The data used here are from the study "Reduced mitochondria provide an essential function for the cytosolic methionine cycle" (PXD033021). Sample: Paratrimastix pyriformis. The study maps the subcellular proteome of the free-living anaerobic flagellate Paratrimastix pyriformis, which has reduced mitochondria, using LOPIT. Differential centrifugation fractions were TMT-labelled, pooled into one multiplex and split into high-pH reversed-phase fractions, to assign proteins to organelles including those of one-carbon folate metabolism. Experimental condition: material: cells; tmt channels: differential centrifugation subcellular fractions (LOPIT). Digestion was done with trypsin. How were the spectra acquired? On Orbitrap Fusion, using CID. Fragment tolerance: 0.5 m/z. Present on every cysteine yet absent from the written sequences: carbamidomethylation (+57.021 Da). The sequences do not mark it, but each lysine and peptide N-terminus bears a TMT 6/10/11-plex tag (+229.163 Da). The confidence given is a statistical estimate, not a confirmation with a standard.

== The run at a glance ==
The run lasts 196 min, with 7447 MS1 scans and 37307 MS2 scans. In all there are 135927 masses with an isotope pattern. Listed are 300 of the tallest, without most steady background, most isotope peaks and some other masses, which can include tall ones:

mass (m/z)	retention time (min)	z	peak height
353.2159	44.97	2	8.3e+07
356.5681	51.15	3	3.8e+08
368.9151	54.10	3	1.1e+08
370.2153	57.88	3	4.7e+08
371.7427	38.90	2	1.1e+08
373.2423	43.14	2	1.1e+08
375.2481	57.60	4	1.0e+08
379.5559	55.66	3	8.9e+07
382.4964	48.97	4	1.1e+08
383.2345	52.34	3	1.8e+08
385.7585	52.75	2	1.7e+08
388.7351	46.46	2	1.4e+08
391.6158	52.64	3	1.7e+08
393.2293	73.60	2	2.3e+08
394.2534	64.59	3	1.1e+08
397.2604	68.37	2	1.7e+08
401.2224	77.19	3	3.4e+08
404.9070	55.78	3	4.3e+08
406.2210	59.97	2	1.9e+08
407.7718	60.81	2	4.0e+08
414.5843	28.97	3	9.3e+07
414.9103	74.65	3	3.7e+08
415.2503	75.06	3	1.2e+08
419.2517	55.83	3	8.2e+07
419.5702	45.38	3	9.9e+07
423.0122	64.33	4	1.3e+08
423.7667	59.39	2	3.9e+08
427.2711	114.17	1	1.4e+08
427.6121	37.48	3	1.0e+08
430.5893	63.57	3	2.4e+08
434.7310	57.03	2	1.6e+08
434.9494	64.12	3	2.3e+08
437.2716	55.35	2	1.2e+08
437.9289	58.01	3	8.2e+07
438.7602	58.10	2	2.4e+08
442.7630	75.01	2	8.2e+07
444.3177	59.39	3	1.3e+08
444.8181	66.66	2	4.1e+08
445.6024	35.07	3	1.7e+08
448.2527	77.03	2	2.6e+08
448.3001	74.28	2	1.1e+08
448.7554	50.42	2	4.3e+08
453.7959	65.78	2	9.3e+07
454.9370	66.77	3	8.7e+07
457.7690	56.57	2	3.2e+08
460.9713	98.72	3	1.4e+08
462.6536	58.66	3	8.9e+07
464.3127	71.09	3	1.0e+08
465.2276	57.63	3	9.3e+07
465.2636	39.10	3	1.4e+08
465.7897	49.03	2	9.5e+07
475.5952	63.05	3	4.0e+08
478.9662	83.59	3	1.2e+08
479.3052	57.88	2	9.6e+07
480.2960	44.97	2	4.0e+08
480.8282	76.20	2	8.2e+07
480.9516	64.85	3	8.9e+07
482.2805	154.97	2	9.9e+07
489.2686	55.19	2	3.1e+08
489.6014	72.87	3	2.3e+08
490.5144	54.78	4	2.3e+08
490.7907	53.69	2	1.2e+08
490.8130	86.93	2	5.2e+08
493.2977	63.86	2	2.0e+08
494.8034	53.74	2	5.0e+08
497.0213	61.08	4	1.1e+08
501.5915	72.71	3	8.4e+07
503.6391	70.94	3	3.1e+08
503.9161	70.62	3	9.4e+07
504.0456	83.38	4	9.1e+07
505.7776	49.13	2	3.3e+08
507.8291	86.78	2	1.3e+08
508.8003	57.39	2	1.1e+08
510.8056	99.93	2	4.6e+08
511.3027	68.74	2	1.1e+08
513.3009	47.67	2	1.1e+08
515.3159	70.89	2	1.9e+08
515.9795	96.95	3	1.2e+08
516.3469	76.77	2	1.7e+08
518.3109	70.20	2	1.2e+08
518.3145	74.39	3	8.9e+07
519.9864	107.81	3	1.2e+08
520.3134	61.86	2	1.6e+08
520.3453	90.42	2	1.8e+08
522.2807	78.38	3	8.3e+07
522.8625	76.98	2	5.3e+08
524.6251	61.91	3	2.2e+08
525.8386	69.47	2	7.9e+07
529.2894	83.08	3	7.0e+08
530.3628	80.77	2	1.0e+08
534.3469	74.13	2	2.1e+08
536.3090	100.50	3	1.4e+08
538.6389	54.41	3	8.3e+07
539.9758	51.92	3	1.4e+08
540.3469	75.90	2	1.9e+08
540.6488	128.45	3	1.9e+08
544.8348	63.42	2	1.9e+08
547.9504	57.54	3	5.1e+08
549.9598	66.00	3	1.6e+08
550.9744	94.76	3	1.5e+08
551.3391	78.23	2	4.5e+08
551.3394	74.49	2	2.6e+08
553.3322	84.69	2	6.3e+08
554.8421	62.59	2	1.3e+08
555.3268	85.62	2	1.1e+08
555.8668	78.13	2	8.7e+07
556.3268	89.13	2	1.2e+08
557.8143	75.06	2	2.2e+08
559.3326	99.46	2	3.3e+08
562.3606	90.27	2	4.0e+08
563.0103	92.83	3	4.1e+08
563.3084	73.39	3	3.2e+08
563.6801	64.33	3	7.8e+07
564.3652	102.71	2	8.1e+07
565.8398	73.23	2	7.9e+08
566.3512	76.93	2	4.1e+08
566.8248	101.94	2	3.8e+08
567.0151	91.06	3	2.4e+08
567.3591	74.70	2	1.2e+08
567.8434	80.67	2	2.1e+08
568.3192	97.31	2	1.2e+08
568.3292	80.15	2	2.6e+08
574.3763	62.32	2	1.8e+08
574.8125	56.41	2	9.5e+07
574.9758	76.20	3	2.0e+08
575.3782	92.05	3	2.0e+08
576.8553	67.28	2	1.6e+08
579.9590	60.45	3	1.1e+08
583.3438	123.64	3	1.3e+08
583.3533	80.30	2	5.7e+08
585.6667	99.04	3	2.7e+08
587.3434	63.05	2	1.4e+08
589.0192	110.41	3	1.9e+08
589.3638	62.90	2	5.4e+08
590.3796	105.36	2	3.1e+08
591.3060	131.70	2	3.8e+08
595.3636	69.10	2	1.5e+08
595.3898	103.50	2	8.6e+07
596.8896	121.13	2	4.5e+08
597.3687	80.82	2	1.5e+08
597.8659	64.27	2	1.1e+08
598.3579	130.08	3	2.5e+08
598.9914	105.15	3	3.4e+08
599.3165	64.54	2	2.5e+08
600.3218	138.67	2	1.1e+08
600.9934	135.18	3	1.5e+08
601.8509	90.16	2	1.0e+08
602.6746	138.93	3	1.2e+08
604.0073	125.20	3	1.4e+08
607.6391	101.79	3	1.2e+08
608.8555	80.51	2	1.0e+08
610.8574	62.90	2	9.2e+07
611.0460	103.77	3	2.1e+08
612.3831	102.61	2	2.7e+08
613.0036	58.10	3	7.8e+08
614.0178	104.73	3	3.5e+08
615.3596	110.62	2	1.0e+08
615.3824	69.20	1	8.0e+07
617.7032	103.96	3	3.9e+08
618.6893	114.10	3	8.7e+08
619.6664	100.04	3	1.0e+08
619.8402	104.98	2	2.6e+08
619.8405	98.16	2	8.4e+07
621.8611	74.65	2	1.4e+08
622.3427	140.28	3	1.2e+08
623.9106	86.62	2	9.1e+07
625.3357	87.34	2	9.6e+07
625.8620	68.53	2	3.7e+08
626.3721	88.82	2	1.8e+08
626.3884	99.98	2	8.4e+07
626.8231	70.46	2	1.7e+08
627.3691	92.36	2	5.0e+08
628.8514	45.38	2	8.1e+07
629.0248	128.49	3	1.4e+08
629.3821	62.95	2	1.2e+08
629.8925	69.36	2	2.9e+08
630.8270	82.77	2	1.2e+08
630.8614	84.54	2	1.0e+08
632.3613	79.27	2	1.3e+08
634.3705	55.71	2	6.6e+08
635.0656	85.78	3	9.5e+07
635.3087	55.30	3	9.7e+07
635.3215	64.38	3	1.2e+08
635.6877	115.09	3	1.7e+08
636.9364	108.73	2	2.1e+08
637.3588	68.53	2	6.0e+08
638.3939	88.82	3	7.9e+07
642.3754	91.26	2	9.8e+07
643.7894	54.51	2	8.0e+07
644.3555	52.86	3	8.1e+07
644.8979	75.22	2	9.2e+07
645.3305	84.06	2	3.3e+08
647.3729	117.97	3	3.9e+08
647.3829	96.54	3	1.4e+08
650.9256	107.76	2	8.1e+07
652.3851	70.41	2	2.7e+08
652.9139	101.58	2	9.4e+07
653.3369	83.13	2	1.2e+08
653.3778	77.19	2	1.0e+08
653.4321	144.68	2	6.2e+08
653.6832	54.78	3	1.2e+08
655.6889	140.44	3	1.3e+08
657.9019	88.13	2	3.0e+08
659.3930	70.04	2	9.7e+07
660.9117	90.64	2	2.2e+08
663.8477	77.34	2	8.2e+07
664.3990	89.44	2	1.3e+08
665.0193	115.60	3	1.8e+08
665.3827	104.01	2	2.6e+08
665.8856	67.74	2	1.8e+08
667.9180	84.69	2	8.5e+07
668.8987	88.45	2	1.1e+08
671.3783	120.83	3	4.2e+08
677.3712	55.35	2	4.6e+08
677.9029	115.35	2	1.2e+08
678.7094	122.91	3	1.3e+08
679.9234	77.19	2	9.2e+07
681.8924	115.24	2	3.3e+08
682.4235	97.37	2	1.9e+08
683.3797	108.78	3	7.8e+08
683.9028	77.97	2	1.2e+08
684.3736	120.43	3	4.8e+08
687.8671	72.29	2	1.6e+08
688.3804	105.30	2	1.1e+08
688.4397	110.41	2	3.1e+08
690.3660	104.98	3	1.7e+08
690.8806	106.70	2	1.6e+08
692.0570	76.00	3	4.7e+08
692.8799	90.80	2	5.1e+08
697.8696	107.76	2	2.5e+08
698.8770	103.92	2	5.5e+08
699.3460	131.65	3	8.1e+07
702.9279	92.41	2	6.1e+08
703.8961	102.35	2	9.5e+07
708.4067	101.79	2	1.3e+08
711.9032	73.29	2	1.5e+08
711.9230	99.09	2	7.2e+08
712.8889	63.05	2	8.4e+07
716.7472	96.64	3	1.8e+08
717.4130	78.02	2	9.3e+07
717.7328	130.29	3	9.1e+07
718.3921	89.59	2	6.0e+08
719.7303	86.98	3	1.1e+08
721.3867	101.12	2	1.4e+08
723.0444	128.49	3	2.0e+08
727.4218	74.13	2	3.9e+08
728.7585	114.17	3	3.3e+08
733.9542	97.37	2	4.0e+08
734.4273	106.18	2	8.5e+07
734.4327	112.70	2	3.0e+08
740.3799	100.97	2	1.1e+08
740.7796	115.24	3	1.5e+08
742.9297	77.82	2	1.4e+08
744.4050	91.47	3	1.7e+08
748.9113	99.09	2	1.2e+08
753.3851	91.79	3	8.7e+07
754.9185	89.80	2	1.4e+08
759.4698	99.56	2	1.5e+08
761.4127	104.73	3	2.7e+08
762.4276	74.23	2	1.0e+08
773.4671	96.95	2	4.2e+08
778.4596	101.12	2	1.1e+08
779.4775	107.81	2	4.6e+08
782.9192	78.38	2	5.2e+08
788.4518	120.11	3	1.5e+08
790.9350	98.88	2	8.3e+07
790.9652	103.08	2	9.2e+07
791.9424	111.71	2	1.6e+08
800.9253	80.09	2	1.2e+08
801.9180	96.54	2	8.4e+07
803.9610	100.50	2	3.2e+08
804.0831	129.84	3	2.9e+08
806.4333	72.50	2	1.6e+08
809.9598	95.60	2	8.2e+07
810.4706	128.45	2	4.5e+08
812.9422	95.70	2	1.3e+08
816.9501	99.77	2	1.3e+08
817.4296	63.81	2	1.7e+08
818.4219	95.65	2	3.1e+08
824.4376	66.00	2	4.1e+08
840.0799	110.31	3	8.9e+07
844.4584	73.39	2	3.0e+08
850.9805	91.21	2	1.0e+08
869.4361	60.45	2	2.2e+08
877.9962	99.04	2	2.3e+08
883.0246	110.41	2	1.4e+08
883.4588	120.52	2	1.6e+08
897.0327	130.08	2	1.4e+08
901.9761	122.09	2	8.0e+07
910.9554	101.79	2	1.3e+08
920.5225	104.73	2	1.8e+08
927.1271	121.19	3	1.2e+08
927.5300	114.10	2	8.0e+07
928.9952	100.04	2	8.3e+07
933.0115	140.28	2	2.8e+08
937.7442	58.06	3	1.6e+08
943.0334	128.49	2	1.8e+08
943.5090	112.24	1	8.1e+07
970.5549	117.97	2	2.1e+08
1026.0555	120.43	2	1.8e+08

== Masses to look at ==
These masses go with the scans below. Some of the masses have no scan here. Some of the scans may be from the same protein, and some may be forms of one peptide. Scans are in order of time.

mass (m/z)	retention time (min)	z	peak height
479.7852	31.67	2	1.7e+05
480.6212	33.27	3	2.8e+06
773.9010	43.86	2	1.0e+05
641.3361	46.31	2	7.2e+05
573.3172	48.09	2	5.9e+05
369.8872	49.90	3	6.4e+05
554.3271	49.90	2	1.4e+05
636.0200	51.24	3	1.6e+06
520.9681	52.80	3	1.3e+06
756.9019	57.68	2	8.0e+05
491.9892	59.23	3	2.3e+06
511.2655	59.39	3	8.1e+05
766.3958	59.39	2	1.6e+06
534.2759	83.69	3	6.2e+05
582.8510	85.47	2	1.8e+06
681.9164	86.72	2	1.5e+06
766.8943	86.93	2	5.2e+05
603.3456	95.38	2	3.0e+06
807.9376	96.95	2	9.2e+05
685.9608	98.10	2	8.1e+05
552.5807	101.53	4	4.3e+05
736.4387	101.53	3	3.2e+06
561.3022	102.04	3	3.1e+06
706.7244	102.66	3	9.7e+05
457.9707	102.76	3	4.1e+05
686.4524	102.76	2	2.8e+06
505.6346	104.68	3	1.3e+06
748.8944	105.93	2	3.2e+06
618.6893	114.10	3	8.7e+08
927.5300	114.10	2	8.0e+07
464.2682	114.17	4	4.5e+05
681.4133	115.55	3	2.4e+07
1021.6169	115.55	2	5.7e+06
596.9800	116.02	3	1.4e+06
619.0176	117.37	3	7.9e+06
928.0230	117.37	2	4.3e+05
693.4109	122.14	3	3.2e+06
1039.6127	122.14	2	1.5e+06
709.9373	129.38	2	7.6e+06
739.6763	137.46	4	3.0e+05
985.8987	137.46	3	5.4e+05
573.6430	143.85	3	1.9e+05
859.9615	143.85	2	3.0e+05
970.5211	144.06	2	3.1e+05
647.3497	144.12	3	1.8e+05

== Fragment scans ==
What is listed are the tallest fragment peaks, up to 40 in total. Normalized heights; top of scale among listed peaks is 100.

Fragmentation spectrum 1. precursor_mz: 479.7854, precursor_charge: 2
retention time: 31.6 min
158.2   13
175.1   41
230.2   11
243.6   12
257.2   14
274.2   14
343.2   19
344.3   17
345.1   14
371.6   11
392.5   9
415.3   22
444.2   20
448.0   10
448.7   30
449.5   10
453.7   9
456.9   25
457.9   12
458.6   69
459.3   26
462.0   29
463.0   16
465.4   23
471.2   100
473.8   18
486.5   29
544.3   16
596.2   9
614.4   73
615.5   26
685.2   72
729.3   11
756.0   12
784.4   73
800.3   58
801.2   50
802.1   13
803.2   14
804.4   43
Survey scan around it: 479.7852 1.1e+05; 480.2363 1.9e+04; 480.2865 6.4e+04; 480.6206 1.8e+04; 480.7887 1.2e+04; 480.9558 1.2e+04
Candidate: NAAQAVR
Confidence in the match: confident, 99%
Runners-up: none
From: Uncharacterized protein (PAPYR_10889, A0ABQ8U4X2)
Ions assigned: y1 = 175.1, y2 = 274.2, y5 = 544.3, b2 = 415.3, b4 = 614.4, b5 = 685.2, b6 = 784.4, y2-17 = 257.2, precursor-18^2+ = 471.2

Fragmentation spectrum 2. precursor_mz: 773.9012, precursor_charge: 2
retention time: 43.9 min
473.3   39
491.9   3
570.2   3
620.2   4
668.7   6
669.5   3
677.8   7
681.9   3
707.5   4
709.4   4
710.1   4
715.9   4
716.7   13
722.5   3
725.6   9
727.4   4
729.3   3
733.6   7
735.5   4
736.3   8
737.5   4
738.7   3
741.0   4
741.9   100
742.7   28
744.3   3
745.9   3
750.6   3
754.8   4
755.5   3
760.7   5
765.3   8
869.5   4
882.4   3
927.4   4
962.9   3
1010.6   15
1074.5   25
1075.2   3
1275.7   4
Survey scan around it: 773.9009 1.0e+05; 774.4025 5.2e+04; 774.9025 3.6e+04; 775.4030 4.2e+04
Candidate: M[Oxidation]DQPNQDPK
Confidence in the match: fairly confident, 95%
Runners-up: none
From: Elongation factor 1-alpha (PAPYR_8223, A0ABQ8UB07)
Ions assigned: y2 = 473.3, y4 = 716.7, y6 = 927.4, b3 = 620.2, b7 = 1074.5

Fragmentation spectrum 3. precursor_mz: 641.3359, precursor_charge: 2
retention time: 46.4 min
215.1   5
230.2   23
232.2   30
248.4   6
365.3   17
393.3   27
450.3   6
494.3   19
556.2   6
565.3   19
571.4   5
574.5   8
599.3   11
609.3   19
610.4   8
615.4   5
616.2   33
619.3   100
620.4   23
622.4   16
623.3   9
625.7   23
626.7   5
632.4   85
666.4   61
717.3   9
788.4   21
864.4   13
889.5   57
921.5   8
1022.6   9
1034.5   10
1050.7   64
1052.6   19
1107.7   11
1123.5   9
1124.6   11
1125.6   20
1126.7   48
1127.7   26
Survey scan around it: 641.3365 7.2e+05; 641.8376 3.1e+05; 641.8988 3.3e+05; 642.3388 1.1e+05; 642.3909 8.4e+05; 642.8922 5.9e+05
Candidate: YTATPTGEGR
Confidence in the match: confident, 99%
Runners-up: none
From: Strictosidine synthase (PAPYR_8090, A0ABQ8UBE0)
Ions assigned: y2 = 232.2, y6 = 616.2, y7 = 717.3, y8 = 788.4, y9 = 889.5, b1 = 393.3, b2 = 494.3, b3 = 565.3, b4 = 666.4, b6 = 864.4, b7 = 921.5, b8 = 1050.7, b9 = 1107.7, y2-17 = 215.1, y6-17 = 599.3, a1 = 365.3, a8 = 1022.6, precursor-18^2+ = 632.4

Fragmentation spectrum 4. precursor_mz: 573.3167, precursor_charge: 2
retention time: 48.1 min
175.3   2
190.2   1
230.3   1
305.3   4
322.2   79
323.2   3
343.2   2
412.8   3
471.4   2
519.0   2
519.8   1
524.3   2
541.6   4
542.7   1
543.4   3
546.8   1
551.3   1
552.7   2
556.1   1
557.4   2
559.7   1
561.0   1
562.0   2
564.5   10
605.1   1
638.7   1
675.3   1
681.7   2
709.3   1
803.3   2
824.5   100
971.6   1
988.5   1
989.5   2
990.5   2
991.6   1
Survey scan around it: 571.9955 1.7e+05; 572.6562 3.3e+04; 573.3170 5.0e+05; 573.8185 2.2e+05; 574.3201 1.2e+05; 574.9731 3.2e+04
Candidate: LQTHDFR
Confidence in the match: leaning, 75%
Runners-up: none
From: Strictosidine synthase (PAPYR_8090, A0ABQ8UBE0), if the peptide is right
Ions assigned: y1 = 175.3, y2 = 322.2, y6 = 803.3, b2 = 471.4, b5 = 824.5, b5^2+ = 412.8, y2-17 = 305.3, y4-17 = 557.4, precursor-18^2+ = 564.5

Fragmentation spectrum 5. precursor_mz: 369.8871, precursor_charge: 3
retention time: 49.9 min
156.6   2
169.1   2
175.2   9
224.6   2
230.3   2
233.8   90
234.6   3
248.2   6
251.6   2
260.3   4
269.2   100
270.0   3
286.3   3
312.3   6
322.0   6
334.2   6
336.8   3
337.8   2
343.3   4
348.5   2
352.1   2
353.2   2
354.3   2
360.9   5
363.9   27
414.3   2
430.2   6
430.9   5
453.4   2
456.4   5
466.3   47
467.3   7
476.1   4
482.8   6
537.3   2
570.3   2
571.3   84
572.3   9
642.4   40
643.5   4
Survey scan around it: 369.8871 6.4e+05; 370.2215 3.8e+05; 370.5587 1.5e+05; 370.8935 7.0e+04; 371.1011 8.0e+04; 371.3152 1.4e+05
Candidate: IIDAPGHR
Confidence in the match: confident, 99%
Runners-up: none
From: Elongation factor 1-alpha (PAPYR_8223, A0ABQ8UB07)
Ions assigned: y1 = 175.2, y2 = 312.3, y4 = 466.3, y4^2+ = 233.8, y5 = 537.3, y5^2+ = 269.2, b1 = 343.3, b2 = 456.4, b3 = 571.3, b4 = 642.4, precursor-18^3+ = 363.9, b3 isotope = 572.3, b4 isotope = 643.5

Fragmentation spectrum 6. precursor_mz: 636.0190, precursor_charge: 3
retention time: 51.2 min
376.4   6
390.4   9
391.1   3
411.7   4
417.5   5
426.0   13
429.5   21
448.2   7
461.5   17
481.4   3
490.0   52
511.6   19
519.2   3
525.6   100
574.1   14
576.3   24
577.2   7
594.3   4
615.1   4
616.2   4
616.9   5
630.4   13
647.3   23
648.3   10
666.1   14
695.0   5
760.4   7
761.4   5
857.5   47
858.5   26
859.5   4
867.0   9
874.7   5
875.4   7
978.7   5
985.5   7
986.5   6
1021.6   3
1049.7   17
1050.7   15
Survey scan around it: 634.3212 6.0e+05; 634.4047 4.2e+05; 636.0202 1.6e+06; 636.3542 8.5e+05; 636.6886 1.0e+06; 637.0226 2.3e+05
Candidate: RPQPAAAGAPLAGAGSER
Confidence in the match: confident, 99%
Runners-up: none
From: Uncharacterized protein (PAPYR_3431, A0ABQ8UPL8)
Ions assigned: y3 = 391.1, y4 = 448.2, y5 = 519.2, y6 = 576.3, y7 = 647.3, y8 = 760.4, y9 = 857.5, y9^2+ = 429.5, y11 = 985.5, b5^2+ = 390.4, b6^2+ = 426.0, b7^2+ = 461.5, b8^2+ = 490.0, b9 = 1049.7, b9^2+ = 525.6, b10^2+ = 574.1, b12^2+ = 666.1, b17^2+ = 867.0, b3-17 = 594.3, y6 isotope = 577.2, y9 isotope = 858.5, y11 isotope = 986.5

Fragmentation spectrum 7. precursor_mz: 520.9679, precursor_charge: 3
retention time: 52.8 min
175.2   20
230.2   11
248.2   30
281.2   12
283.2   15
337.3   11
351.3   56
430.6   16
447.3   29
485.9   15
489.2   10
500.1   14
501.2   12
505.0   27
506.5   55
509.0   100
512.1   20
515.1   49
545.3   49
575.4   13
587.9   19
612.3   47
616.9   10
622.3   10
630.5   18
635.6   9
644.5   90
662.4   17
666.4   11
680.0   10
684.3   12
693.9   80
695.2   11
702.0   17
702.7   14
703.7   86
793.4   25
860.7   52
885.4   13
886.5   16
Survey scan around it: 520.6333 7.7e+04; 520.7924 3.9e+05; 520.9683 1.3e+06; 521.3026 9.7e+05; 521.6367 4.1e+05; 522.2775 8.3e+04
Candidate: VTDRPTSSTLVR
Confidence in the match: fairly confident, 95%
Runners-up: none
From: Condensin-2 complex subunit G2 (PAPYR_7994, A0ABQ8UIQ1)
Ions assigned: y1 = 175.2, y5 = 575.4, y6 = 662.4, y8 = 860.7, y9^2+ = 509.0, y11^2+ = 616.9, b3 = 545.3, b4^2+ = 351.3, b9^2+ = 587.9, b10^2+ = 644.5, b11^2+ = 693.9, b10-18^2+ = 635.6, precursor-18^3+ = 515.1

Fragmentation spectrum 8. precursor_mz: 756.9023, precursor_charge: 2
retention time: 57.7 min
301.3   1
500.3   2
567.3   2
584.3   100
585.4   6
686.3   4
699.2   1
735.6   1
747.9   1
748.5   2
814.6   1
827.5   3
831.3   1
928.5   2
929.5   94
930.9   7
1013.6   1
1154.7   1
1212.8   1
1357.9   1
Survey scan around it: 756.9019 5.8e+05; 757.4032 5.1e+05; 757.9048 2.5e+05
Candidate: AAQGEGADPGALAR
Confidence in the match: fairly confident, 90%
Runners-up: none
From: DNA replication licensing factor MCM2 (PAPYR_1114, A0ABQ8UVI4)
Ions assigned: y6 = 584.3, y9 = 827.5, b1 = 301.3, b3 = 500.3, b5 = 686.3, b8 = 929.5, b11 = 1154.7, y6 isotope = 585.4

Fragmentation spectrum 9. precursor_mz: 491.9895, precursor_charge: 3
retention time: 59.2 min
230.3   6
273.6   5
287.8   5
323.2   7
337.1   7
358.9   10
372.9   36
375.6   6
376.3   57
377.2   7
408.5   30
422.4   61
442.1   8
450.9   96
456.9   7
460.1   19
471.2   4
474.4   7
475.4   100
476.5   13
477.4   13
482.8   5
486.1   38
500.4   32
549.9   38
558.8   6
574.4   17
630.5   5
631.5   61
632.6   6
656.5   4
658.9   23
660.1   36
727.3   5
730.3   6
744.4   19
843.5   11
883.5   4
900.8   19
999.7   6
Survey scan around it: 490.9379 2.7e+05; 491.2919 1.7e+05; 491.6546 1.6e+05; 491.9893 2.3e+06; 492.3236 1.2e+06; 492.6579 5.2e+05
Candidate: RSTVAVGVVK
Confidence in the match: confident, 99%
Runners-up: none
From: Elongation factor 1-alpha (PAPYR_8223, A0ABQ8UB07)
Ions assigned: y1 = 376.3, y2 = 475.4, y4 = 631.5, b5 = 744.4, b5^2+ = 372.9, b6 = 843.5, b6^2+ = 422.4, b8 = 999.7, b8^2+ = 500.4, b9^2+ = 549.9, b4-17 = 656.5, b7^2+ or y7^2+ = 450.9, b3 or y3 = 574.4, precursor-18^3+ = 486.1, y1 isotope = 377.2, y2 isotope = 476.5, y4 isotope = 632.6

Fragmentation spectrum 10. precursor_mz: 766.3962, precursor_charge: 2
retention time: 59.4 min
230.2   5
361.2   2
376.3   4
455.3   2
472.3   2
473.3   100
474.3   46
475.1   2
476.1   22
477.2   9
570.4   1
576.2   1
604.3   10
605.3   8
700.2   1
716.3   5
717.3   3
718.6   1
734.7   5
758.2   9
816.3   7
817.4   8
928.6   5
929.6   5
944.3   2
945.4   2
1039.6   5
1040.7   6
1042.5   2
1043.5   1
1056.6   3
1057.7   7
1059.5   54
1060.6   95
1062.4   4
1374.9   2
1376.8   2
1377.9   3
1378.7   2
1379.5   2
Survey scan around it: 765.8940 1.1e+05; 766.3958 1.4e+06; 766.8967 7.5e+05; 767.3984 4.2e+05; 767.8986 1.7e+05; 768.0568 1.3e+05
Compared with scan 2, this peptide measures about 15.01 Da lighter. Recurring here: scan 2's y2 and y4. Moved by the same mass: scan 2's b7 to 1059.5.
Candidate: MDQPN[Deamidated]QDPK
Confidence in the match: fairly confident, 90%
Runners-up: MDQPNQ[Deamidated]DPK (doubtful, 5%)
From: Elongation factor 1-alpha (PAPYR_8223, A0ABQ8UB07)
Ions assigned (best match): y1 = 376.3, y2 = 473.3, y4 = 716.3, y6 = 928.6, y7 = 1056.6, b1 = 361.2, b2 = 476.1, b3 = 604.3, b5 = 816.3, b7 = 1059.5, y2-18 = 455.3, y7-17 = 1039.6, b7-17 = 1042.5, precursor-17^2+ = 758.2, b2 isotope = 477.2, b7-17 isotope = 1043.5

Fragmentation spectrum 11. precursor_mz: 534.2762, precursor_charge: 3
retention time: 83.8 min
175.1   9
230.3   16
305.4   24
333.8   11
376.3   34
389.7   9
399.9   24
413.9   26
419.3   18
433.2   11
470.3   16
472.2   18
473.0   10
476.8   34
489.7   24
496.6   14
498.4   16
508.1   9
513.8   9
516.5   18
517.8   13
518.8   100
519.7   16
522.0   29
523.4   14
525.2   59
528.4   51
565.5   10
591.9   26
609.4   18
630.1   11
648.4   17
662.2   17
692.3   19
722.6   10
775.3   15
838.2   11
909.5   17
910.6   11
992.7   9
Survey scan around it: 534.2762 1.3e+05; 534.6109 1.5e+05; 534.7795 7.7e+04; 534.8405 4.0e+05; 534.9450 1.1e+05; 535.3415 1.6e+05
Candidate: IEHGCLQDLMR
Confidence in the match: confident, 99%
Runners-up: none
From: Condensin-2 complex subunit G2 (PAPYR_7994, A0ABQ8UIQ1)
Ions assigned: y1 = 175.1, y3 = 419.3, y5 = 662.2, y6 = 775.3, y8^2+ = 496.6, y9^2+ = 565.5, y10^2+ = 630.1, b2 = 472.2, b3 = 609.4, b3^2+ = 305.4, b4^2+ = 333.8, b5^2+ = 413.9, b6^2+ = 470.3, b8^2+ = 591.9, b7-18^2+ = 525.2, b9^2+ or b4-18 = 648.4, precursor-18^3+ = 528.4

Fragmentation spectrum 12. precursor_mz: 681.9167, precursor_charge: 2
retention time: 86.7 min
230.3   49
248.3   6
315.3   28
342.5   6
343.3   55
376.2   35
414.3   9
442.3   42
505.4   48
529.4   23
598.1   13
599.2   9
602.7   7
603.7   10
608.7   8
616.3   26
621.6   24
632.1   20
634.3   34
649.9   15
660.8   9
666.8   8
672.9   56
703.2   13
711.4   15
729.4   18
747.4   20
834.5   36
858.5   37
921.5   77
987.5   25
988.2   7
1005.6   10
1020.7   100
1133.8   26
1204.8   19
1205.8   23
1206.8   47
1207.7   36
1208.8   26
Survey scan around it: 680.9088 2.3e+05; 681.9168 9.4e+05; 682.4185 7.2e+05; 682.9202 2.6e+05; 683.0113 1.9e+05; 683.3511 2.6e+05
Candidate: LTATIEEK
Confidence in the match: fairly confident, 85%
Runners-up: none
From: Uncharacterized protein (PAPYR_2278, A0ABQ8UQ07)
Ions assigned: y1 = 376.2, y2 = 505.4, y3 = 634.3, y4 = 747.4, y7 = 1020.7, b1 = 343.3, b4 = 616.3, b5 = 729.4, b6 = 858.5, b7 = 987.5, b5-18 = 711.4, a1 = 315.3, precursor-18^2+ = 672.9

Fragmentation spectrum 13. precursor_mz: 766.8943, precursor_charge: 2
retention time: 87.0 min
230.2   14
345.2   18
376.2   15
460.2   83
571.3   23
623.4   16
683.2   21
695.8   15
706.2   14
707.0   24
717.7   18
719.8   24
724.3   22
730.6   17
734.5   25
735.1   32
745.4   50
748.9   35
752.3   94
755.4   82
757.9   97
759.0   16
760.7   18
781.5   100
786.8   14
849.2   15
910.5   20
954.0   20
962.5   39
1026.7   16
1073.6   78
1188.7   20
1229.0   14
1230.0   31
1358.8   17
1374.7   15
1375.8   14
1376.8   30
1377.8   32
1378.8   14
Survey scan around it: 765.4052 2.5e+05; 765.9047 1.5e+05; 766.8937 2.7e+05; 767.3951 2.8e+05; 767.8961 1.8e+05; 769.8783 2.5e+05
Candidate: DDYEPIPVAER
Confidence in the match: confident, 99%
Runners-up: none
From: DNA replication licensing factor MCM2 (PAPYR_1114, A0ABQ8UVI4)
Ions assigned: y5 = 571.3, y7 = 781.5, y8 = 910.5, y9 = 1073.6, y10 = 1188.7, b1 = 345.2, b2 = 460.2, b3 = 623.4, b4 = 752.3, b6 = 962.5, b10 = 1358.8, b4-18 = 734.5, a4 = 724.3, precursor-18^2+ = 757.9

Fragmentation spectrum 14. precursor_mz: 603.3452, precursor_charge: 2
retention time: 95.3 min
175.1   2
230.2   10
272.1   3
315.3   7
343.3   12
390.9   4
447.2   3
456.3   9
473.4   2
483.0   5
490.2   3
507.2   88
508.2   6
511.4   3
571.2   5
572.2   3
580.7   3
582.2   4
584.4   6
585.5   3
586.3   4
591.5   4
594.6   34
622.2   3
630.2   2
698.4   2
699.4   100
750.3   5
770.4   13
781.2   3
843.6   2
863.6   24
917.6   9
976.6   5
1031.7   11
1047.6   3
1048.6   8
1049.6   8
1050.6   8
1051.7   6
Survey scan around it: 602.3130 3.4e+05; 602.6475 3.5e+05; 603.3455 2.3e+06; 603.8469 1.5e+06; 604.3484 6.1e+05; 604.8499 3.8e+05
Candidate: ILQDAFNR
Confidence in the match: confident, 98%
Runners-up: none
From: Microtubule-associated protein RP/EB family member 1C (PAPYR_1325, A0ABQ8USN1)
Ions assigned: y1 = 175.1, y4 = 507.2, y5 = 622.2, y6 = 750.3, y7 = 863.6, b1 = 343.3, b2 = 456.3, b3 = 584.4, b4 = 699.4, b5 = 770.4, b6 = 917.6, b7 = 1031.7, y2-17 = 272.1, y4-17 = 490.2, a1 = 315.3, precursor-18^2+ = 594.6, y4 isotope = 508.2

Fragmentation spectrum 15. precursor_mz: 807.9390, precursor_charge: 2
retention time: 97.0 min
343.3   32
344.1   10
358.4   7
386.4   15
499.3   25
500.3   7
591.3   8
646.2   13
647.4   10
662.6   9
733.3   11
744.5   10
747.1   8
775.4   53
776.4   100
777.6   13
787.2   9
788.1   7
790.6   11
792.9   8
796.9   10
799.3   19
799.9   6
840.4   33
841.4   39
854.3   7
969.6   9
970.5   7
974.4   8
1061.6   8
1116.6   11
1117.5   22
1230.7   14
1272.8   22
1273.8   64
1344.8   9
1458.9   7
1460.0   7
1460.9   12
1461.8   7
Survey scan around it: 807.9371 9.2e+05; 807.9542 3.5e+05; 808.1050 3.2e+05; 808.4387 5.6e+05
Candidate: GVLFEPTSPDAPR
Confidence in the match: fairly confident, 90%
Runners-up: none
From: Condensin-2 complex subunit G2 (PAPYR_7994, A0ABQ8UIQ1)
Ions assigned: y3 = 343.3, y8 = 840.4, y9 = 969.6, y10 = 1116.6, b2 = 386.4, b3 = 499.3, b4 = 646.2, b5 = 775.4, b10 = 1272.8, b6-18 = 854.3, a2 = 358.4, precursor-18^2+ = 799.3, b3 isotope = 500.3

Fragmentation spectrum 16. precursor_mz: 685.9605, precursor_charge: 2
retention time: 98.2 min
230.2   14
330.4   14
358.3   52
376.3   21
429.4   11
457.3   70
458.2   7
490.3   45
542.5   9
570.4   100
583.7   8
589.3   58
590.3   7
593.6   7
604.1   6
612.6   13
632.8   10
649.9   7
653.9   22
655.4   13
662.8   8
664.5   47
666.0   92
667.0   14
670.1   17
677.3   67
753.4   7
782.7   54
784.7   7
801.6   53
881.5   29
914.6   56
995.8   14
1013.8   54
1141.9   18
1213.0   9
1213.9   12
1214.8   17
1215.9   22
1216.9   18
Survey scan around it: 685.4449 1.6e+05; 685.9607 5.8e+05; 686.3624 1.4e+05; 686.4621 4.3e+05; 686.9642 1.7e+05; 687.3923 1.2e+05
Candidate: QVILVVNK
Confidence in the match: confident, 99%
Runners-up: none
From: Elongation factor 1-alpha (PAPYR_8223, A0ABQ8UB07)
Ions assigned: y1 = 376.3, y2 = 490.3, y3 = 589.3, y5 = 801.6, y6 = 914.6, y7 = 1013.8, b1 = 358.3, b2 = 457.3, b3 = 570.4, b5 = 782.7, b6 = 881.5, y5-17 = 784.7, a1 = 330.4, a2 = 429.4, a3 = 542.5, precursor-18^2+ = 677.3, b2 isotope = 458.2, y3 isotope = 590.3

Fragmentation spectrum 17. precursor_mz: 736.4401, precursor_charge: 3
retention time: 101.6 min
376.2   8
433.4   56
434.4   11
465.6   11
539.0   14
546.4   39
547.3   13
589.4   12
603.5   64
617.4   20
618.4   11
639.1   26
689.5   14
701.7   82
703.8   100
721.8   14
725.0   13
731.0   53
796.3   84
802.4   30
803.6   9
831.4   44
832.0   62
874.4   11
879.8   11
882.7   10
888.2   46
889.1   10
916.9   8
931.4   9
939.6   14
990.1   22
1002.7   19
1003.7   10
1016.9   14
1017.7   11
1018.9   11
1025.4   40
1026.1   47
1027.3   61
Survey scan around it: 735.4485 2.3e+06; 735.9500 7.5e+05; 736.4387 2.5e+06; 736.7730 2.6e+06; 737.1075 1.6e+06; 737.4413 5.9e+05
Candidate: TIQKFEAEANAIGK
Confidence in the match: confident, 99%
Runners-up: none
From: Elongation factor 1-alpha (PAPYR_8223, A0ABQ8UB07)
Ions assigned: y1 = 376.2, y2 = 433.4, y3 = 546.4, y4 = 617.4, y6 = 802.4, y7 = 931.4, y8 = 1002.7, y12^2+ = 882.7, b4^2+ = 465.6, b5^2+ = 539.0, b6^2+ = 603.5, b7^2+ = 639.1, b8^2+ = 703.8, b10^2+ = 796.3, b11^2+ = 831.4, b12^2+ = 888.2, b13^2+ = 916.9, y2 isotope = 434.4, y3 isotope = 547.3, y6 isotope = 803.6, y8 isotope = 1003.7

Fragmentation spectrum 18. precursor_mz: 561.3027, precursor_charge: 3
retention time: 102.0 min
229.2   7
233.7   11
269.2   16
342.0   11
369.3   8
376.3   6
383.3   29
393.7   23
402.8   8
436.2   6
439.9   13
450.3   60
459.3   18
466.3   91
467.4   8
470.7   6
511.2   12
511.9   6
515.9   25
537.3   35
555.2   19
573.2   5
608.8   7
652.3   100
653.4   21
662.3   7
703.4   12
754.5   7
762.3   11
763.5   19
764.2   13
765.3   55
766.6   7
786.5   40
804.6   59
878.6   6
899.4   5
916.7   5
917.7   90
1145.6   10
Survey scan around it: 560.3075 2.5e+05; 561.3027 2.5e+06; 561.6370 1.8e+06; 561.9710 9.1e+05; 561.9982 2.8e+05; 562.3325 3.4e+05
Against scan 5, this peptide measures about 574.25 Da heavier. Shared peaks include scan 5's y4, y4^2+, y5 and y5^2+. Shifted by that mass: that scan's b1 to 917.7 (b5 here), b3 to 1145.6 (b7 here).
Candidate: YYFTIIDAPGHR
Confidence in the match: confident, 99%
Runners-up: none
From: Elongation factor 1-alpha (PAPYR_8223, A0ABQ8UB07)
Ions assigned: y3 = 369.3, y4 = 466.3, y4^2+ = 233.7, y5 = 537.3, y5^2+ = 269.2, y6 = 652.3, y7 = 765.3, y7^2+ = 383.3, y8 = 878.6, y8^2+ = 439.9, y10^3+ = 376.3, b3 = 703.4, b4 = 804.6, b4^2+ = 402.8, b5 = 917.7, b5^2+ = 459.3, b6^2+ = 515.9, b7 = 1145.6, b7^2+ = 573.2, b8^2+ = 608.8, b11^2+ = 754.5, b4-18 = 786.5, b5-18 = 899.4, y4 isotope = 467.4, y6 isotope = 653.4

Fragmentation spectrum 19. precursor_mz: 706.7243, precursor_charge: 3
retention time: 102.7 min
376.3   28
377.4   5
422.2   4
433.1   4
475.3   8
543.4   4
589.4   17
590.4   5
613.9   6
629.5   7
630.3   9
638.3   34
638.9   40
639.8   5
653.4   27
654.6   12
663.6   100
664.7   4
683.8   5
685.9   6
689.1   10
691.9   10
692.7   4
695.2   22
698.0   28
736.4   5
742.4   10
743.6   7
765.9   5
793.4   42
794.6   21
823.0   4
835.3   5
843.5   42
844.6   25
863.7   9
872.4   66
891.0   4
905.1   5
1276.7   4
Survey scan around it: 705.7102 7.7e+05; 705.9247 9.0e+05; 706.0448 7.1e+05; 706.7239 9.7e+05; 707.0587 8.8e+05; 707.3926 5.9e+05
Candidate: ALEQATPGDNVGFNVK
Confidence in the match: confident, 99%
Runners-up: none
From: Elongation factor 1-alpha (PAPYR_8223, A0ABQ8UB07)
Ions assigned: y1 = 376.3, y2 = 475.3, y3 = 589.4, y4 = 736.4, y5 = 793.4, y10^2+ = 638.3, y11^2+ = 689.1, b3 = 543.4, b5 = 742.4, b6 = 843.5, b10^2+ = 613.9, b11^2+ = 663.6, b12^2+ = 691.9, b15^2+ = 872.4, y10-18^2+ = 629.5, b4-18 = 653.4, y1 isotope = 377.4, y3 isotope = 590.4, b4-18 isotope = 654.6, y5 isotope = 794.6, b6 isotope = 844.6

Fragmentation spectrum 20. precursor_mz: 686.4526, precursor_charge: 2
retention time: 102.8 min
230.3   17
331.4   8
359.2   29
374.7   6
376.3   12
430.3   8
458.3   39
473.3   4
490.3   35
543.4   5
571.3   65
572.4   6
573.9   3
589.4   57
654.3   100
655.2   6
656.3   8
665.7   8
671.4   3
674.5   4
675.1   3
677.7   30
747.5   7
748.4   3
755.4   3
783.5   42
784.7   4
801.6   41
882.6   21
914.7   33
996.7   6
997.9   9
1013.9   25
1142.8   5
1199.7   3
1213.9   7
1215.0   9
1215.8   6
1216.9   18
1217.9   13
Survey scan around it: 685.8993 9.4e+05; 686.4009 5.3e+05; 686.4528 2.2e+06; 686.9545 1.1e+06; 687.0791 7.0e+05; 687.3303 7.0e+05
Relative to scan 16, the neutral mass is about 0.98 Da heavier. Recurring here: that scan's y1, y2, y3, y5 and y6.
Candidate: Q[Deamidated]VILVVNK
Confidence in the match: confident, 99%
Runners-up: none
From: Elongation factor 1-alpha (PAPYR_8223, A0ABQ8UB07)
Ions assigned: y1 = 376.3, y2 = 490.3, y3 = 589.4, y5 = 801.6, y6 = 914.7, b1 = 359.2, b2 = 458.3, b3 = 571.3, b5 = 783.5, b6 = 882.6, y2-17 = 473.3, y4-17 = 671.4, a1 = 331.4, a2 = 430.3, a3 = 543.4, precursor-18^2+ = 677.7, b5 isotope = 784.7

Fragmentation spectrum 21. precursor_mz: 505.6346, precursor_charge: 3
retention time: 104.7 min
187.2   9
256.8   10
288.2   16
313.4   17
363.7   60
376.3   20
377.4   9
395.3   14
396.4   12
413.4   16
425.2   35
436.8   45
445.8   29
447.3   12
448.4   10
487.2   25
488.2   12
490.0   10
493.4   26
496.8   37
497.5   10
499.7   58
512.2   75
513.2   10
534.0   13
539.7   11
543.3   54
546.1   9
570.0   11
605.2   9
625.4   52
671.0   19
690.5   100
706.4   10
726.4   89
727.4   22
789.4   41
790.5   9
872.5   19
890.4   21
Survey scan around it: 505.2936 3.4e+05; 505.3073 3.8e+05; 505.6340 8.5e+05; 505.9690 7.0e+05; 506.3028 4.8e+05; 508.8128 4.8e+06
Candidate: LAEFVTISHIR
Confidence in the match: confident, 99%
Runners-up: none
From: DNA replication licensing factor MCM2 (PAPYR_1114, A0ABQ8UVI4)
Ions assigned: y2 = 288.2, y3 = 425.2, y4 = 512.2, y4^2+ = 256.8, y5 = 625.4, y5^2+ = 313.4, y6 = 726.4, y6^2+ = 363.7, y7^2+ = 413.4, y8^2+ = 487.2, b3 = 543.3, b4 = 690.5, b5 = 789.4, b5^2+ = 395.3, b6 = 890.4, b6^2+ = 445.8, b8^2+ = 546.1, b10^2+ = 671.0, b6-18 = 872.5, b6-18^2+ = 436.8, b7-18^2+ = 493.4, precursor-18^3+ = 499.7, y4 isotope = 513.2, y6 isotope = 727.4, b5 isotope = 790.5

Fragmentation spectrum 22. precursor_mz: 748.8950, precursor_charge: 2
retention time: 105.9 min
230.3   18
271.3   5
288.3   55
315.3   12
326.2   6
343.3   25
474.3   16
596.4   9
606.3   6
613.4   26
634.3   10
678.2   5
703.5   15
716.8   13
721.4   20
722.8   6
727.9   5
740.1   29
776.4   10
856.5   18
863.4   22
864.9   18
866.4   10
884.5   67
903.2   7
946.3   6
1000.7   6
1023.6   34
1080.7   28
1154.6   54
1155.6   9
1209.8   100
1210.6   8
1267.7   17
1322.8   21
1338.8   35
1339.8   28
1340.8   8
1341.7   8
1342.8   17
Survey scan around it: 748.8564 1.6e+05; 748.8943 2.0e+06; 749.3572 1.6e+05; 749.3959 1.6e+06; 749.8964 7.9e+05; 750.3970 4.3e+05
Candidate: LMCSYPVELR
Confidence in the match: confident, 99%
Runners-up: none
From: Uncharacterized protein (PAPYR_3431, A0ABQ8UPL8)
Ions assigned: y2 = 288.3, y5 = 613.4, y6 = 776.4, y7 = 863.4, y8 = 1023.6, y9 = 1154.6, b1 = 343.3, b2 = 474.3, b3 = 634.3, b4 = 721.4, b5 = 884.5, b7 = 1080.7, b8 = 1209.8, b9 = 1322.8, y2-17 = 271.3, y5-17 = 596.4, b4-18 = 703.5, b5-18 = 866.4, a1 = 315.3, a3 = 606.3, a5 = 856.5, precursor-18^2+ = 740.1, y9 isotope = 1155.6, b8 isotope = 1210.6

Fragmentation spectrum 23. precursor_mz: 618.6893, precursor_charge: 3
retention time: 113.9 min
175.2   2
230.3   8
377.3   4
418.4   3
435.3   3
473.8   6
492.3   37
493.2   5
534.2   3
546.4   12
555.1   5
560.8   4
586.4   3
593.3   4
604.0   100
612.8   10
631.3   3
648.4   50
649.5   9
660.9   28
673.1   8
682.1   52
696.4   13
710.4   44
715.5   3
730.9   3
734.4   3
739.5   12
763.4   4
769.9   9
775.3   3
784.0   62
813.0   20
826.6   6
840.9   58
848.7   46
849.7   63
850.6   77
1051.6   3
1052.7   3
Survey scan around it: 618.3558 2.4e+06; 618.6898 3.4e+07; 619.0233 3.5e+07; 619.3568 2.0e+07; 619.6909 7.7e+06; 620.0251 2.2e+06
Candidate: FDEIKDNVFIR
Confidence in the match: confident, 99%
Runners-up: none
From: Elongation factor 1-alpha (PAPYR_8223, A0ABQ8UB07)
Ions assigned: y1 = 175.2, y3 = 435.3, y4 = 534.2, y5 = 648.4, y6 = 763.4, y7^2+ = 560.8, y9^2+ = 682.1, y10^2+ = 739.5, b1 = 377.3, b2 = 492.3, b4 = 734.4, b5^2+ = 546.4, b6^2+ = 604.0, b7^2+ = 660.9, b8^2+ = 710.4, b9^2+ = 784.0, b10^2+ = 840.9, y3-17 = 418.4, y5-17 = 631.3, y9-18^2+ = 673.1, a3 = 593.3, precursor-18^3+ = 612.8, b2 isotope = 493.2, y5 isotope = 649.5

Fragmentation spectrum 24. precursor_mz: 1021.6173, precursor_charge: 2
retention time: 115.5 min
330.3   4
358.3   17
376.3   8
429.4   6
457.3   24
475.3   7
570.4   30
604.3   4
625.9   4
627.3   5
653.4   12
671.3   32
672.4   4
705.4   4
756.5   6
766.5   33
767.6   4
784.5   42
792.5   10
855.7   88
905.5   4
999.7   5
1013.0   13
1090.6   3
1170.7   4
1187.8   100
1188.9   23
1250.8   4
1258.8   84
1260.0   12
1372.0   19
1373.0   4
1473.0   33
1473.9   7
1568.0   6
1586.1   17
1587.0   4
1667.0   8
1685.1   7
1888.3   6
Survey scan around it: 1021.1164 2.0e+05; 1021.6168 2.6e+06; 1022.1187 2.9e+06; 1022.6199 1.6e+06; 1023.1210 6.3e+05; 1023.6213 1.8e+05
Candidate: QVITIAPANLSTEVK
Confidence in the match: confident, 99%
Runners-up: none
From: Elongation factor 1-alpha (PAPYR_8223, A0ABQ8UB07)
Ions assigned: y1 = 376.3, y2 = 475.3, y3 = 604.3, y4 = 705.4, y5 = 792.5, y6 = 905.5, y8 = 1090.6, y9 = 1187.8, y10 = 1258.8, y11 = 1372.0, y12 = 1473.0, y13 = 1586.1, y14 = 1685.1, b1 = 358.3, b2 = 457.3, b3 = 570.4, b4 = 671.3, b5 = 784.5, b6 = 855.7, b10 = 1250.8, b14 = 1667.0, y9-17 = 1170.7, b4-18 = 653.4, b5-18 = 766.5, a1 = 330.3, a2 = 429.4, a5 = 756.5, precursor-18^2+ = 1013.0, b4 isotope = 672.4, y9 isotope = 1188.9, y10 isotope = 1260.0, y11 isotope = 1373.0, y12 isotope = 1473.9, y13 isotope = 1587.0

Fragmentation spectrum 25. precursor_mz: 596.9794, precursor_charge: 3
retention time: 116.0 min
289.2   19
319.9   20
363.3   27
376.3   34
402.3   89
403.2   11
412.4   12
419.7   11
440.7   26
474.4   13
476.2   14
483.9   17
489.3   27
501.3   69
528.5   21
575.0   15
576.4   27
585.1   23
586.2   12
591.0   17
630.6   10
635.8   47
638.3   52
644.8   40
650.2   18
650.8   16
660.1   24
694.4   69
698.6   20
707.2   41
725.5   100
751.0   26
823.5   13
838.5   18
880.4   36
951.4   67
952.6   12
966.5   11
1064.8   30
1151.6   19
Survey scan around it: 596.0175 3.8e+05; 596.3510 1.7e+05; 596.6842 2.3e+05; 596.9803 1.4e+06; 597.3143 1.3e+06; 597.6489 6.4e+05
Candidate: DEWYGAISHVIGGR
Confidence in the match: confident, 99%
Runners-up: none
From: Transmembrane protein 16H (PAPYR_3240, A0ABQ8UP45)
Ions assigned: y3 = 289.2, y4 = 402.3, y5 = 501.3, y6 = 638.3, y6^2+ = 319.9, y7 = 725.5, y7^2+ = 363.3, y8 = 838.5, y8^2+ = 419.7, y10 = 966.5, y10^2+ = 483.9, b2 = 474.4, b4 = 823.5, b4^2+ = 412.4, b5 = 880.4, b5^2+ = 440.7, b6 = 951.4, b8 = 1151.6, b8^2+ = 576.4, b9^2+ = 644.8, b10^2+ = 694.4, b11^2+ = 751.0, b9-18^2+ = 635.8, precursor-18^3+ = 591.0, y4 isotope = 403.2, b6 isotope = 952.6

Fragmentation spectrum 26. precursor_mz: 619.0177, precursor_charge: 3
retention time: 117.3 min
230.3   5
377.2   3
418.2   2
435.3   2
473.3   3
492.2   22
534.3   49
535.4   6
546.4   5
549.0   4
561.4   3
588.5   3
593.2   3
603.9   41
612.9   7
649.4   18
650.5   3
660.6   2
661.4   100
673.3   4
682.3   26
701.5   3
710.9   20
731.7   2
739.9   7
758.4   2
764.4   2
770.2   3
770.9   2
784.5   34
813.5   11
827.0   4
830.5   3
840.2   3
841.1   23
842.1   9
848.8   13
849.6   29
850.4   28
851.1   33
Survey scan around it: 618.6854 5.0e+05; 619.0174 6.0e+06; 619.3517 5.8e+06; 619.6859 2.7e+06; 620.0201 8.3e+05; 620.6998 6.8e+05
Against scan 23, the neutral mass is about 0.99 Da heavier. Recurring here: scan 23's b7^2+, b8^2+, b9^2+, b10^2+, y3, y4, y9^2+ and y10^2+.
Candidate: FDEIKDN[Deamidated]VFIR
Confidence in the match: confident, 99%
Runners-up: none
From: Elongation factor 1-alpha (PAPYR_8223, A0ABQ8UB07)
Ions assigned: y3 = 435.3, y4 = 534.3, y5 = 649.4, y6 = 764.4, y7^2+ = 561.4, y9^2+ = 682.3, y10^2+ = 739.9, b1 = 377.2, b2 = 492.2, b5^2+ = 546.4, b6^2+ = 603.9, b7^2+ = 661.4, b8^2+ = 710.9, b9^2+ = 784.5, b10^2+ = 841.1, y3-17 = 418.2, a3 = 593.2, y4 isotope = 535.4, y5 isotope = 650.5

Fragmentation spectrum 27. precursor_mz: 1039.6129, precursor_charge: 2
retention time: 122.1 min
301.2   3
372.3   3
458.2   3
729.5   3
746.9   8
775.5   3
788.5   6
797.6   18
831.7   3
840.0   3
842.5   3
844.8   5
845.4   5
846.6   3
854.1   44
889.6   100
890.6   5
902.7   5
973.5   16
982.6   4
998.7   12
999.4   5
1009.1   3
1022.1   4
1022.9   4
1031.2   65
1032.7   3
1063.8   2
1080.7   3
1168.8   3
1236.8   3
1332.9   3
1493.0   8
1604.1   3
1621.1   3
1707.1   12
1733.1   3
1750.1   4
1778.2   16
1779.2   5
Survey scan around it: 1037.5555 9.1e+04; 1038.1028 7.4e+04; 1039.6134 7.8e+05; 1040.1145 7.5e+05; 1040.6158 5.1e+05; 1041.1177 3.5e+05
Candidate: VETGILRPGQVITIAPAN
Confidence in the match: confident, 99%
Runners-up: none
From: Elongation factor 1-alpha (PAPYR_8223, A0ABQ8UB07)
Ions assigned: y3 = 301.2, y4 = 372.3, y11 = 1080.7, y12 = 1236.8, y16 = 1621.1, b2 = 458.2, b5 = 729.5, b6 = 842.5, b7 = 998.7, b12 = 1493.0, b12^2+ = 746.9, b13^2+ = 797.6, b14 = 1707.1, b14^2+ = 854.1, b15 = 1778.2, b15^2+ = 889.6, b17^2+ = 973.5, y13-17 = 1332.9, y16-17 = 1604.1, y17-17 = 1733.1, b15 isotope = 1779.2

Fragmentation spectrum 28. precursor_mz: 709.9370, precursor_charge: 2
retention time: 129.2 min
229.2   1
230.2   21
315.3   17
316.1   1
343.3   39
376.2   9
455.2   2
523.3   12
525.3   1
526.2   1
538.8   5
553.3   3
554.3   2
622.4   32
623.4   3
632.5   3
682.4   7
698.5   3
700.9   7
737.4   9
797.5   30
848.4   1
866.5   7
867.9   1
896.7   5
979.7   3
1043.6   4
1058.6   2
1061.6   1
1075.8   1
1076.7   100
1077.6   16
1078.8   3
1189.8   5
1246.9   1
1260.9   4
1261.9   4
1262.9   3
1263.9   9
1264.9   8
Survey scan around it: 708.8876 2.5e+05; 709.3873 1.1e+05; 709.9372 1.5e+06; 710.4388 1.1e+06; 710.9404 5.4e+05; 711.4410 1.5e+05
Candidate: LPIQ[Deamidated]DVFK
Confidence in the match: confident, 99%
Runners-up: none
From: Elongation factor 1-alpha (PAPYR_8223, A0ABQ8UB07)
Ions assigned: y1 = 376.2, y2 = 523.3, y3 = 622.4, y4 = 737.4, y5 = 866.5, y6 = 979.7, y7 = 1076.7, y7^2+ = 538.8, b1 = 343.3, b3 = 553.3, b4 = 682.4, b5 = 797.5, b6 = 896.7, b7 = 1043.6, y7-18 = 1058.6, a1 = 315.3, precursor-18^2+ = 700.9, y3 isotope = 623.4, y7 isotope = 1077.6

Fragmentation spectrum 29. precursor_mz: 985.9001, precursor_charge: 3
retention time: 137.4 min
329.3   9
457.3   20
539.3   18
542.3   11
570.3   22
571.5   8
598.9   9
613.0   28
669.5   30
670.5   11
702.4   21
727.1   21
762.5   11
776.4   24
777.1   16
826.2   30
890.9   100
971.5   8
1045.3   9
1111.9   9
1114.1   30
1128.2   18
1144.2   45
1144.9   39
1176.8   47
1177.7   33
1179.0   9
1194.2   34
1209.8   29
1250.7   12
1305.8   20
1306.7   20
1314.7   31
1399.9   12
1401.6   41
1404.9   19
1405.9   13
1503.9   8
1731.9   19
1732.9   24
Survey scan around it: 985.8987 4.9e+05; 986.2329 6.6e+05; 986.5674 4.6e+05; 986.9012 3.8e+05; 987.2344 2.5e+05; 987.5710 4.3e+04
Candidate: VQIVPTKPMVVEPFTEYPPLGR
Confidence in the match: confident, 99%
Runners-up: none
From: Elongation factor 1-alpha (PAPYR_8223, A0ABQ8UB07)
Ions assigned: y5 = 539.3, y6 = 702.4, y10 = 1176.8, y13 = 1503.9, y15 = 1731.9, y16^2+ = 1045.3, y18^2+ = 1144.2, y21^2+ = 1314.7, b1 = 329.3, b2 = 457.3, b3 = 570.3, b4 = 669.5, b7^2+ = 613.0, b9^2+ = 727.1, b11^2+ = 826.2, b12^2+ = 890.9, b19^2+ = 1306.7, b3 isotope = 571.5, b4 isotope = 670.5, y10 isotope = 1177.7, y15 isotope = 1732.9

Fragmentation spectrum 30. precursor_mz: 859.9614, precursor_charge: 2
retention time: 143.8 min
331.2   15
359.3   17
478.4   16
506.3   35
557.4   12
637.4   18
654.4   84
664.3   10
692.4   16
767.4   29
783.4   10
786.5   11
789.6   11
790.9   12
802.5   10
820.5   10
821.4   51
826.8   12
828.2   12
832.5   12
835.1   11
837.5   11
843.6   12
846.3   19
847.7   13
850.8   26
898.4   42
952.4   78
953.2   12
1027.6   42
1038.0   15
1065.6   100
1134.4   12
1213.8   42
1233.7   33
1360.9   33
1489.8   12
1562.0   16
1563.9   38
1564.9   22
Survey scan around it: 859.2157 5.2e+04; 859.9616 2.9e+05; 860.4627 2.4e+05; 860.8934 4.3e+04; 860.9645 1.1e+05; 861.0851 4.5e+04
Candidate: EFWEMIPAPTIR
Confidence in the match: confident, 99%
Runners-up: none
From: Condensin-2 complex subunit G2 (PAPYR_7994, A0ABQ8UIQ1)
Ions assigned: y5 = 557.4, y6 = 654.4, y7 = 767.4, y8 = 898.4, y9 = 1027.6, y10 = 1213.8, y11 = 1360.9, b1 = 359.3, b2 = 506.3, b3 = 692.4, b4 = 821.4, b5 = 952.4, b6 = 1065.6, b8 = 1233.7, y6-17 = 637.4, a1 = 331.2, a2 = 478.4, a3 = 664.3, precursor-18^2+ = 850.8

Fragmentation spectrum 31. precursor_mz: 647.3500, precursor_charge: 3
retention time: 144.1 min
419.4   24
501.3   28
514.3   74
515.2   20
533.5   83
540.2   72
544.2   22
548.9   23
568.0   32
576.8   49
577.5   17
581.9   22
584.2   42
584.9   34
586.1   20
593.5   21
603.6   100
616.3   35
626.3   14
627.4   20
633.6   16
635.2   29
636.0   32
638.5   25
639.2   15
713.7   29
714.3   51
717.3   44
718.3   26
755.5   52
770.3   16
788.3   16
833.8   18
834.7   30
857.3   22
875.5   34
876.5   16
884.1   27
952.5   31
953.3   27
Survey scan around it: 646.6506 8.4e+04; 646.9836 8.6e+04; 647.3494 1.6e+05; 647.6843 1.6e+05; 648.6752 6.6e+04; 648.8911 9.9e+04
Candidate: DVFFVDISATDGGIVR
Confidence in the match: fairly confident, 90%
Runners-up: none
From: Transmembrane protein 16H (PAPYR_3240, A0ABQ8UP45)
Ions assigned: y5 = 501.3, y6 = 616.3, y7 = 717.3, y8 = 788.3, y9 = 875.5, b6 = 952.5, b8^2+ = 576.8, b8-18^2+ = 568.0, y7 isotope = 718.3, y9 isotope = 876.5

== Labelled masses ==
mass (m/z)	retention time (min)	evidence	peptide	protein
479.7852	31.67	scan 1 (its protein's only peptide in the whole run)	NAAQAVR	Uncharacterized protein (A0ABQ8U4X2) (rests on one peptide)
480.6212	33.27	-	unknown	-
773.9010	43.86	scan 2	M[Oxidation]DQPNQDPK	Elongation factor 1-alpha (A0ABQ8UB07)
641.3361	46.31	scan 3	YTATPTGEGR	Strictosidine synthase (A0ABQ8UBE0)
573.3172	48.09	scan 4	LQTHDFR (uncertain)	Strictosidine synthase (A0ABQ8UBE0), if the peptide is right
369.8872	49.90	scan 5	IIDAPGHR	Elongation factor 1-alpha (A0ABQ8UB07)
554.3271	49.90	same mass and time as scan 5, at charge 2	IIDAPGHR	Elongation factor 1-alpha (A0ABQ8UB07)
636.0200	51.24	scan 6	RPQPAAAGAPLAGAGSER	Uncharacterized protein (A0ABQ8UPL8)
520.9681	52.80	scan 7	VTDRPTSSTLVR	Condensin-2 complex subunit G2 (A0ABQ8UIQ1)
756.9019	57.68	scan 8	AAQGEGADPGALAR	DNA replication licensing factor MCM2 (A0ABQ8UVI4)
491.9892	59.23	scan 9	RSTVAVGVVK	Elongation factor 1-alpha (A0ABQ8UB07)
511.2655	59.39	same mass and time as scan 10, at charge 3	MDQPN[Deamidated]QDPK (site uncertain)	Elongation factor 1-alpha (A0ABQ8UB07)
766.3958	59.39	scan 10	MDQPN[Deamidated]QDPK (site uncertain)	Elongation factor 1-alpha (A0ABQ8UB07)
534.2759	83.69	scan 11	IEHGCLQDLMR	Condensin-2 complex subunit G2 (A0ABQ8UIQ1)
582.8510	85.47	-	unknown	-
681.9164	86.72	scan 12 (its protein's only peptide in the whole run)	LTATIEEK	Uncharacterized protein (A0ABQ8UQ07) (rests on one peptide)
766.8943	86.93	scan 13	DDYEPIPVAER	DNA replication licensing factor MCM2 (A0ABQ8UVI4)
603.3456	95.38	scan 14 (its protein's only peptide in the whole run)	ILQDAFNR	Microtubule-associated protein RP/EB family member 1C (A0ABQ8USN1) (rests on one peptide)
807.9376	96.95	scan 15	GVLFEPTSPDAPR	Condensin-2 complex subunit G2 (A0ABQ8UIQ1)
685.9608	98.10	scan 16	QVILVVNK	Elongation factor 1-alpha (A0ABQ8UB07)
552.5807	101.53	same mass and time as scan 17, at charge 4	TIQKFEAEANAIGK	Elongation factor 1-alpha (A0ABQ8UB07)
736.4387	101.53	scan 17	TIQKFEAEANAIGK	Elongation factor 1-alpha (A0ABQ8UB07)
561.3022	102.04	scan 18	YYFTIIDAPGHR	Elongation factor 1-alpha (A0ABQ8UB07)
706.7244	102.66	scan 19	ALEQATPGDNVGFNVK	Elongation factor 1-alpha (A0ABQ8UB07)
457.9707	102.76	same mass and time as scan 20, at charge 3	Q[Deamidated]VILVVNK	Elongation factor 1-alpha (A0ABQ8UB07)
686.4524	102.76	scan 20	Q[Deamidated]VILVVNK	Elongation factor 1-alpha (A0ABQ8UB07)
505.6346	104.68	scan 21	LAEFVTISHIR	DNA replication licensing factor MCM2 (A0ABQ8UVI4)
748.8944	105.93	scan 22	LMCSYPVELR	Uncharacterized protein (A0ABQ8UPL8)
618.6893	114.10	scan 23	FDEIKDNVFIR	Elongation factor 1-alpha (A0ABQ8UB07)
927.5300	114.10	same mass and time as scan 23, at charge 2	FDEIKDNVFIR	Elongation factor 1-alpha (A0ABQ8UB07)
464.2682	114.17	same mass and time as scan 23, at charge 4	FDEIKDNVFIR	Elongation factor 1-alpha (A0ABQ8UB07)
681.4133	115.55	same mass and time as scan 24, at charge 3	QVITIAPANLSTEVK	Elongation factor 1-alpha (A0ABQ8UB07)
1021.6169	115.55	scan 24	QVITIAPANLSTEVK	Elongation factor 1-alpha (A0ABQ8UB07)
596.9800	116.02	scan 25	DEWYGAISHVIGGR	Transmembrane protein 16H (A0ABQ8UP45)
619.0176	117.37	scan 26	FDEIKDN[Deamidated]VFIR	Elongation factor 1-alpha (A0ABQ8UB07)
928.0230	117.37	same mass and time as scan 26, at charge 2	FDEIKDN[Deamidated]VFIR	Elongation factor 1-alpha (A0ABQ8UB07)
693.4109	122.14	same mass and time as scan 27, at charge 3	VETGILRPGQVITIAPAN	Elongation factor 1-alpha (A0ABQ8UB07)
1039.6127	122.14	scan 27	VETGILRPGQVITIAPAN	Elongation factor 1-alpha (A0ABQ8UB07)
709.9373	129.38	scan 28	LPIQ[Deamidated]DVFK	Elongation factor 1-alpha (A0ABQ8UB07)
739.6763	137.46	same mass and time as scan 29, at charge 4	VQIVPTKPMVVEPFTEYPPLGR	Elongation factor 1-alpha (A0ABQ8UB07)
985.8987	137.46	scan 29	VQIVPTKPMVVEPFTEYPPLGR	Elongation factor 1-alpha (A0ABQ8UB07)
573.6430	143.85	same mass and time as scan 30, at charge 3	EFWEMIPAPTIR	Condensin-2 complex subunit G2 (A0ABQ8UIQ1)
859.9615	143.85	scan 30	EFWEMIPAPTIR	Condensin-2 complex subunit G2 (A0ABQ8UIQ1)
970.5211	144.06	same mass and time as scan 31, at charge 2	DVFFVDISATDGGIVR	Transmembrane protein 16H (A0ABQ8UP45)
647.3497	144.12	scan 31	DVFFVDISATDGGIVR	Transmembrane protein 16H (A0ABQ8UP45)

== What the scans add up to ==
- Scans 2, 5, 9, 10, 16, 17, 18, 19, 20, 23, 24, 26, 27, 28 and 29: 12 peptides of Elongation factor 1-alpha (PAPYR_8223, A0ABQ8UB07). These scans cover residues 38-51, 85-96, 147-163, 175-185, 244-251, 263-286, 294-309, 398-419 and 426-435 of its 455 residues.
- Scans 6 and 22: 2 peptides of Uncharacterized protein (PAPYR_3431, A0ABQ8UPL8). These scans cover residues 172-181 and 383-400 of its 516 residues.
- Scans 7, 11, 15 and 30: 4 peptides of Condensin-2 complex subunit G2 (PAPYR_7994, A0ABQ8UIQ1). These scans cover residues 286-296, 441-452, 595-606 and 1020-1032 of its 1110 residues.
- Scans 8, 13 and 21: 3 peptides of DNA replication licensing factor MCM2 (PAPYR_1114, A0ABQ8UVI4). These scans cover residues 758-768, 791-804 and 1462-1472 of its 1830 residues.
- Scans 25 and 31: 2 peptides of Transmembrane protein 16H (PAPYR_3240, A0ABQ8UP45). These scans cover residues 82-97 and 109-122 of its 1027 residues.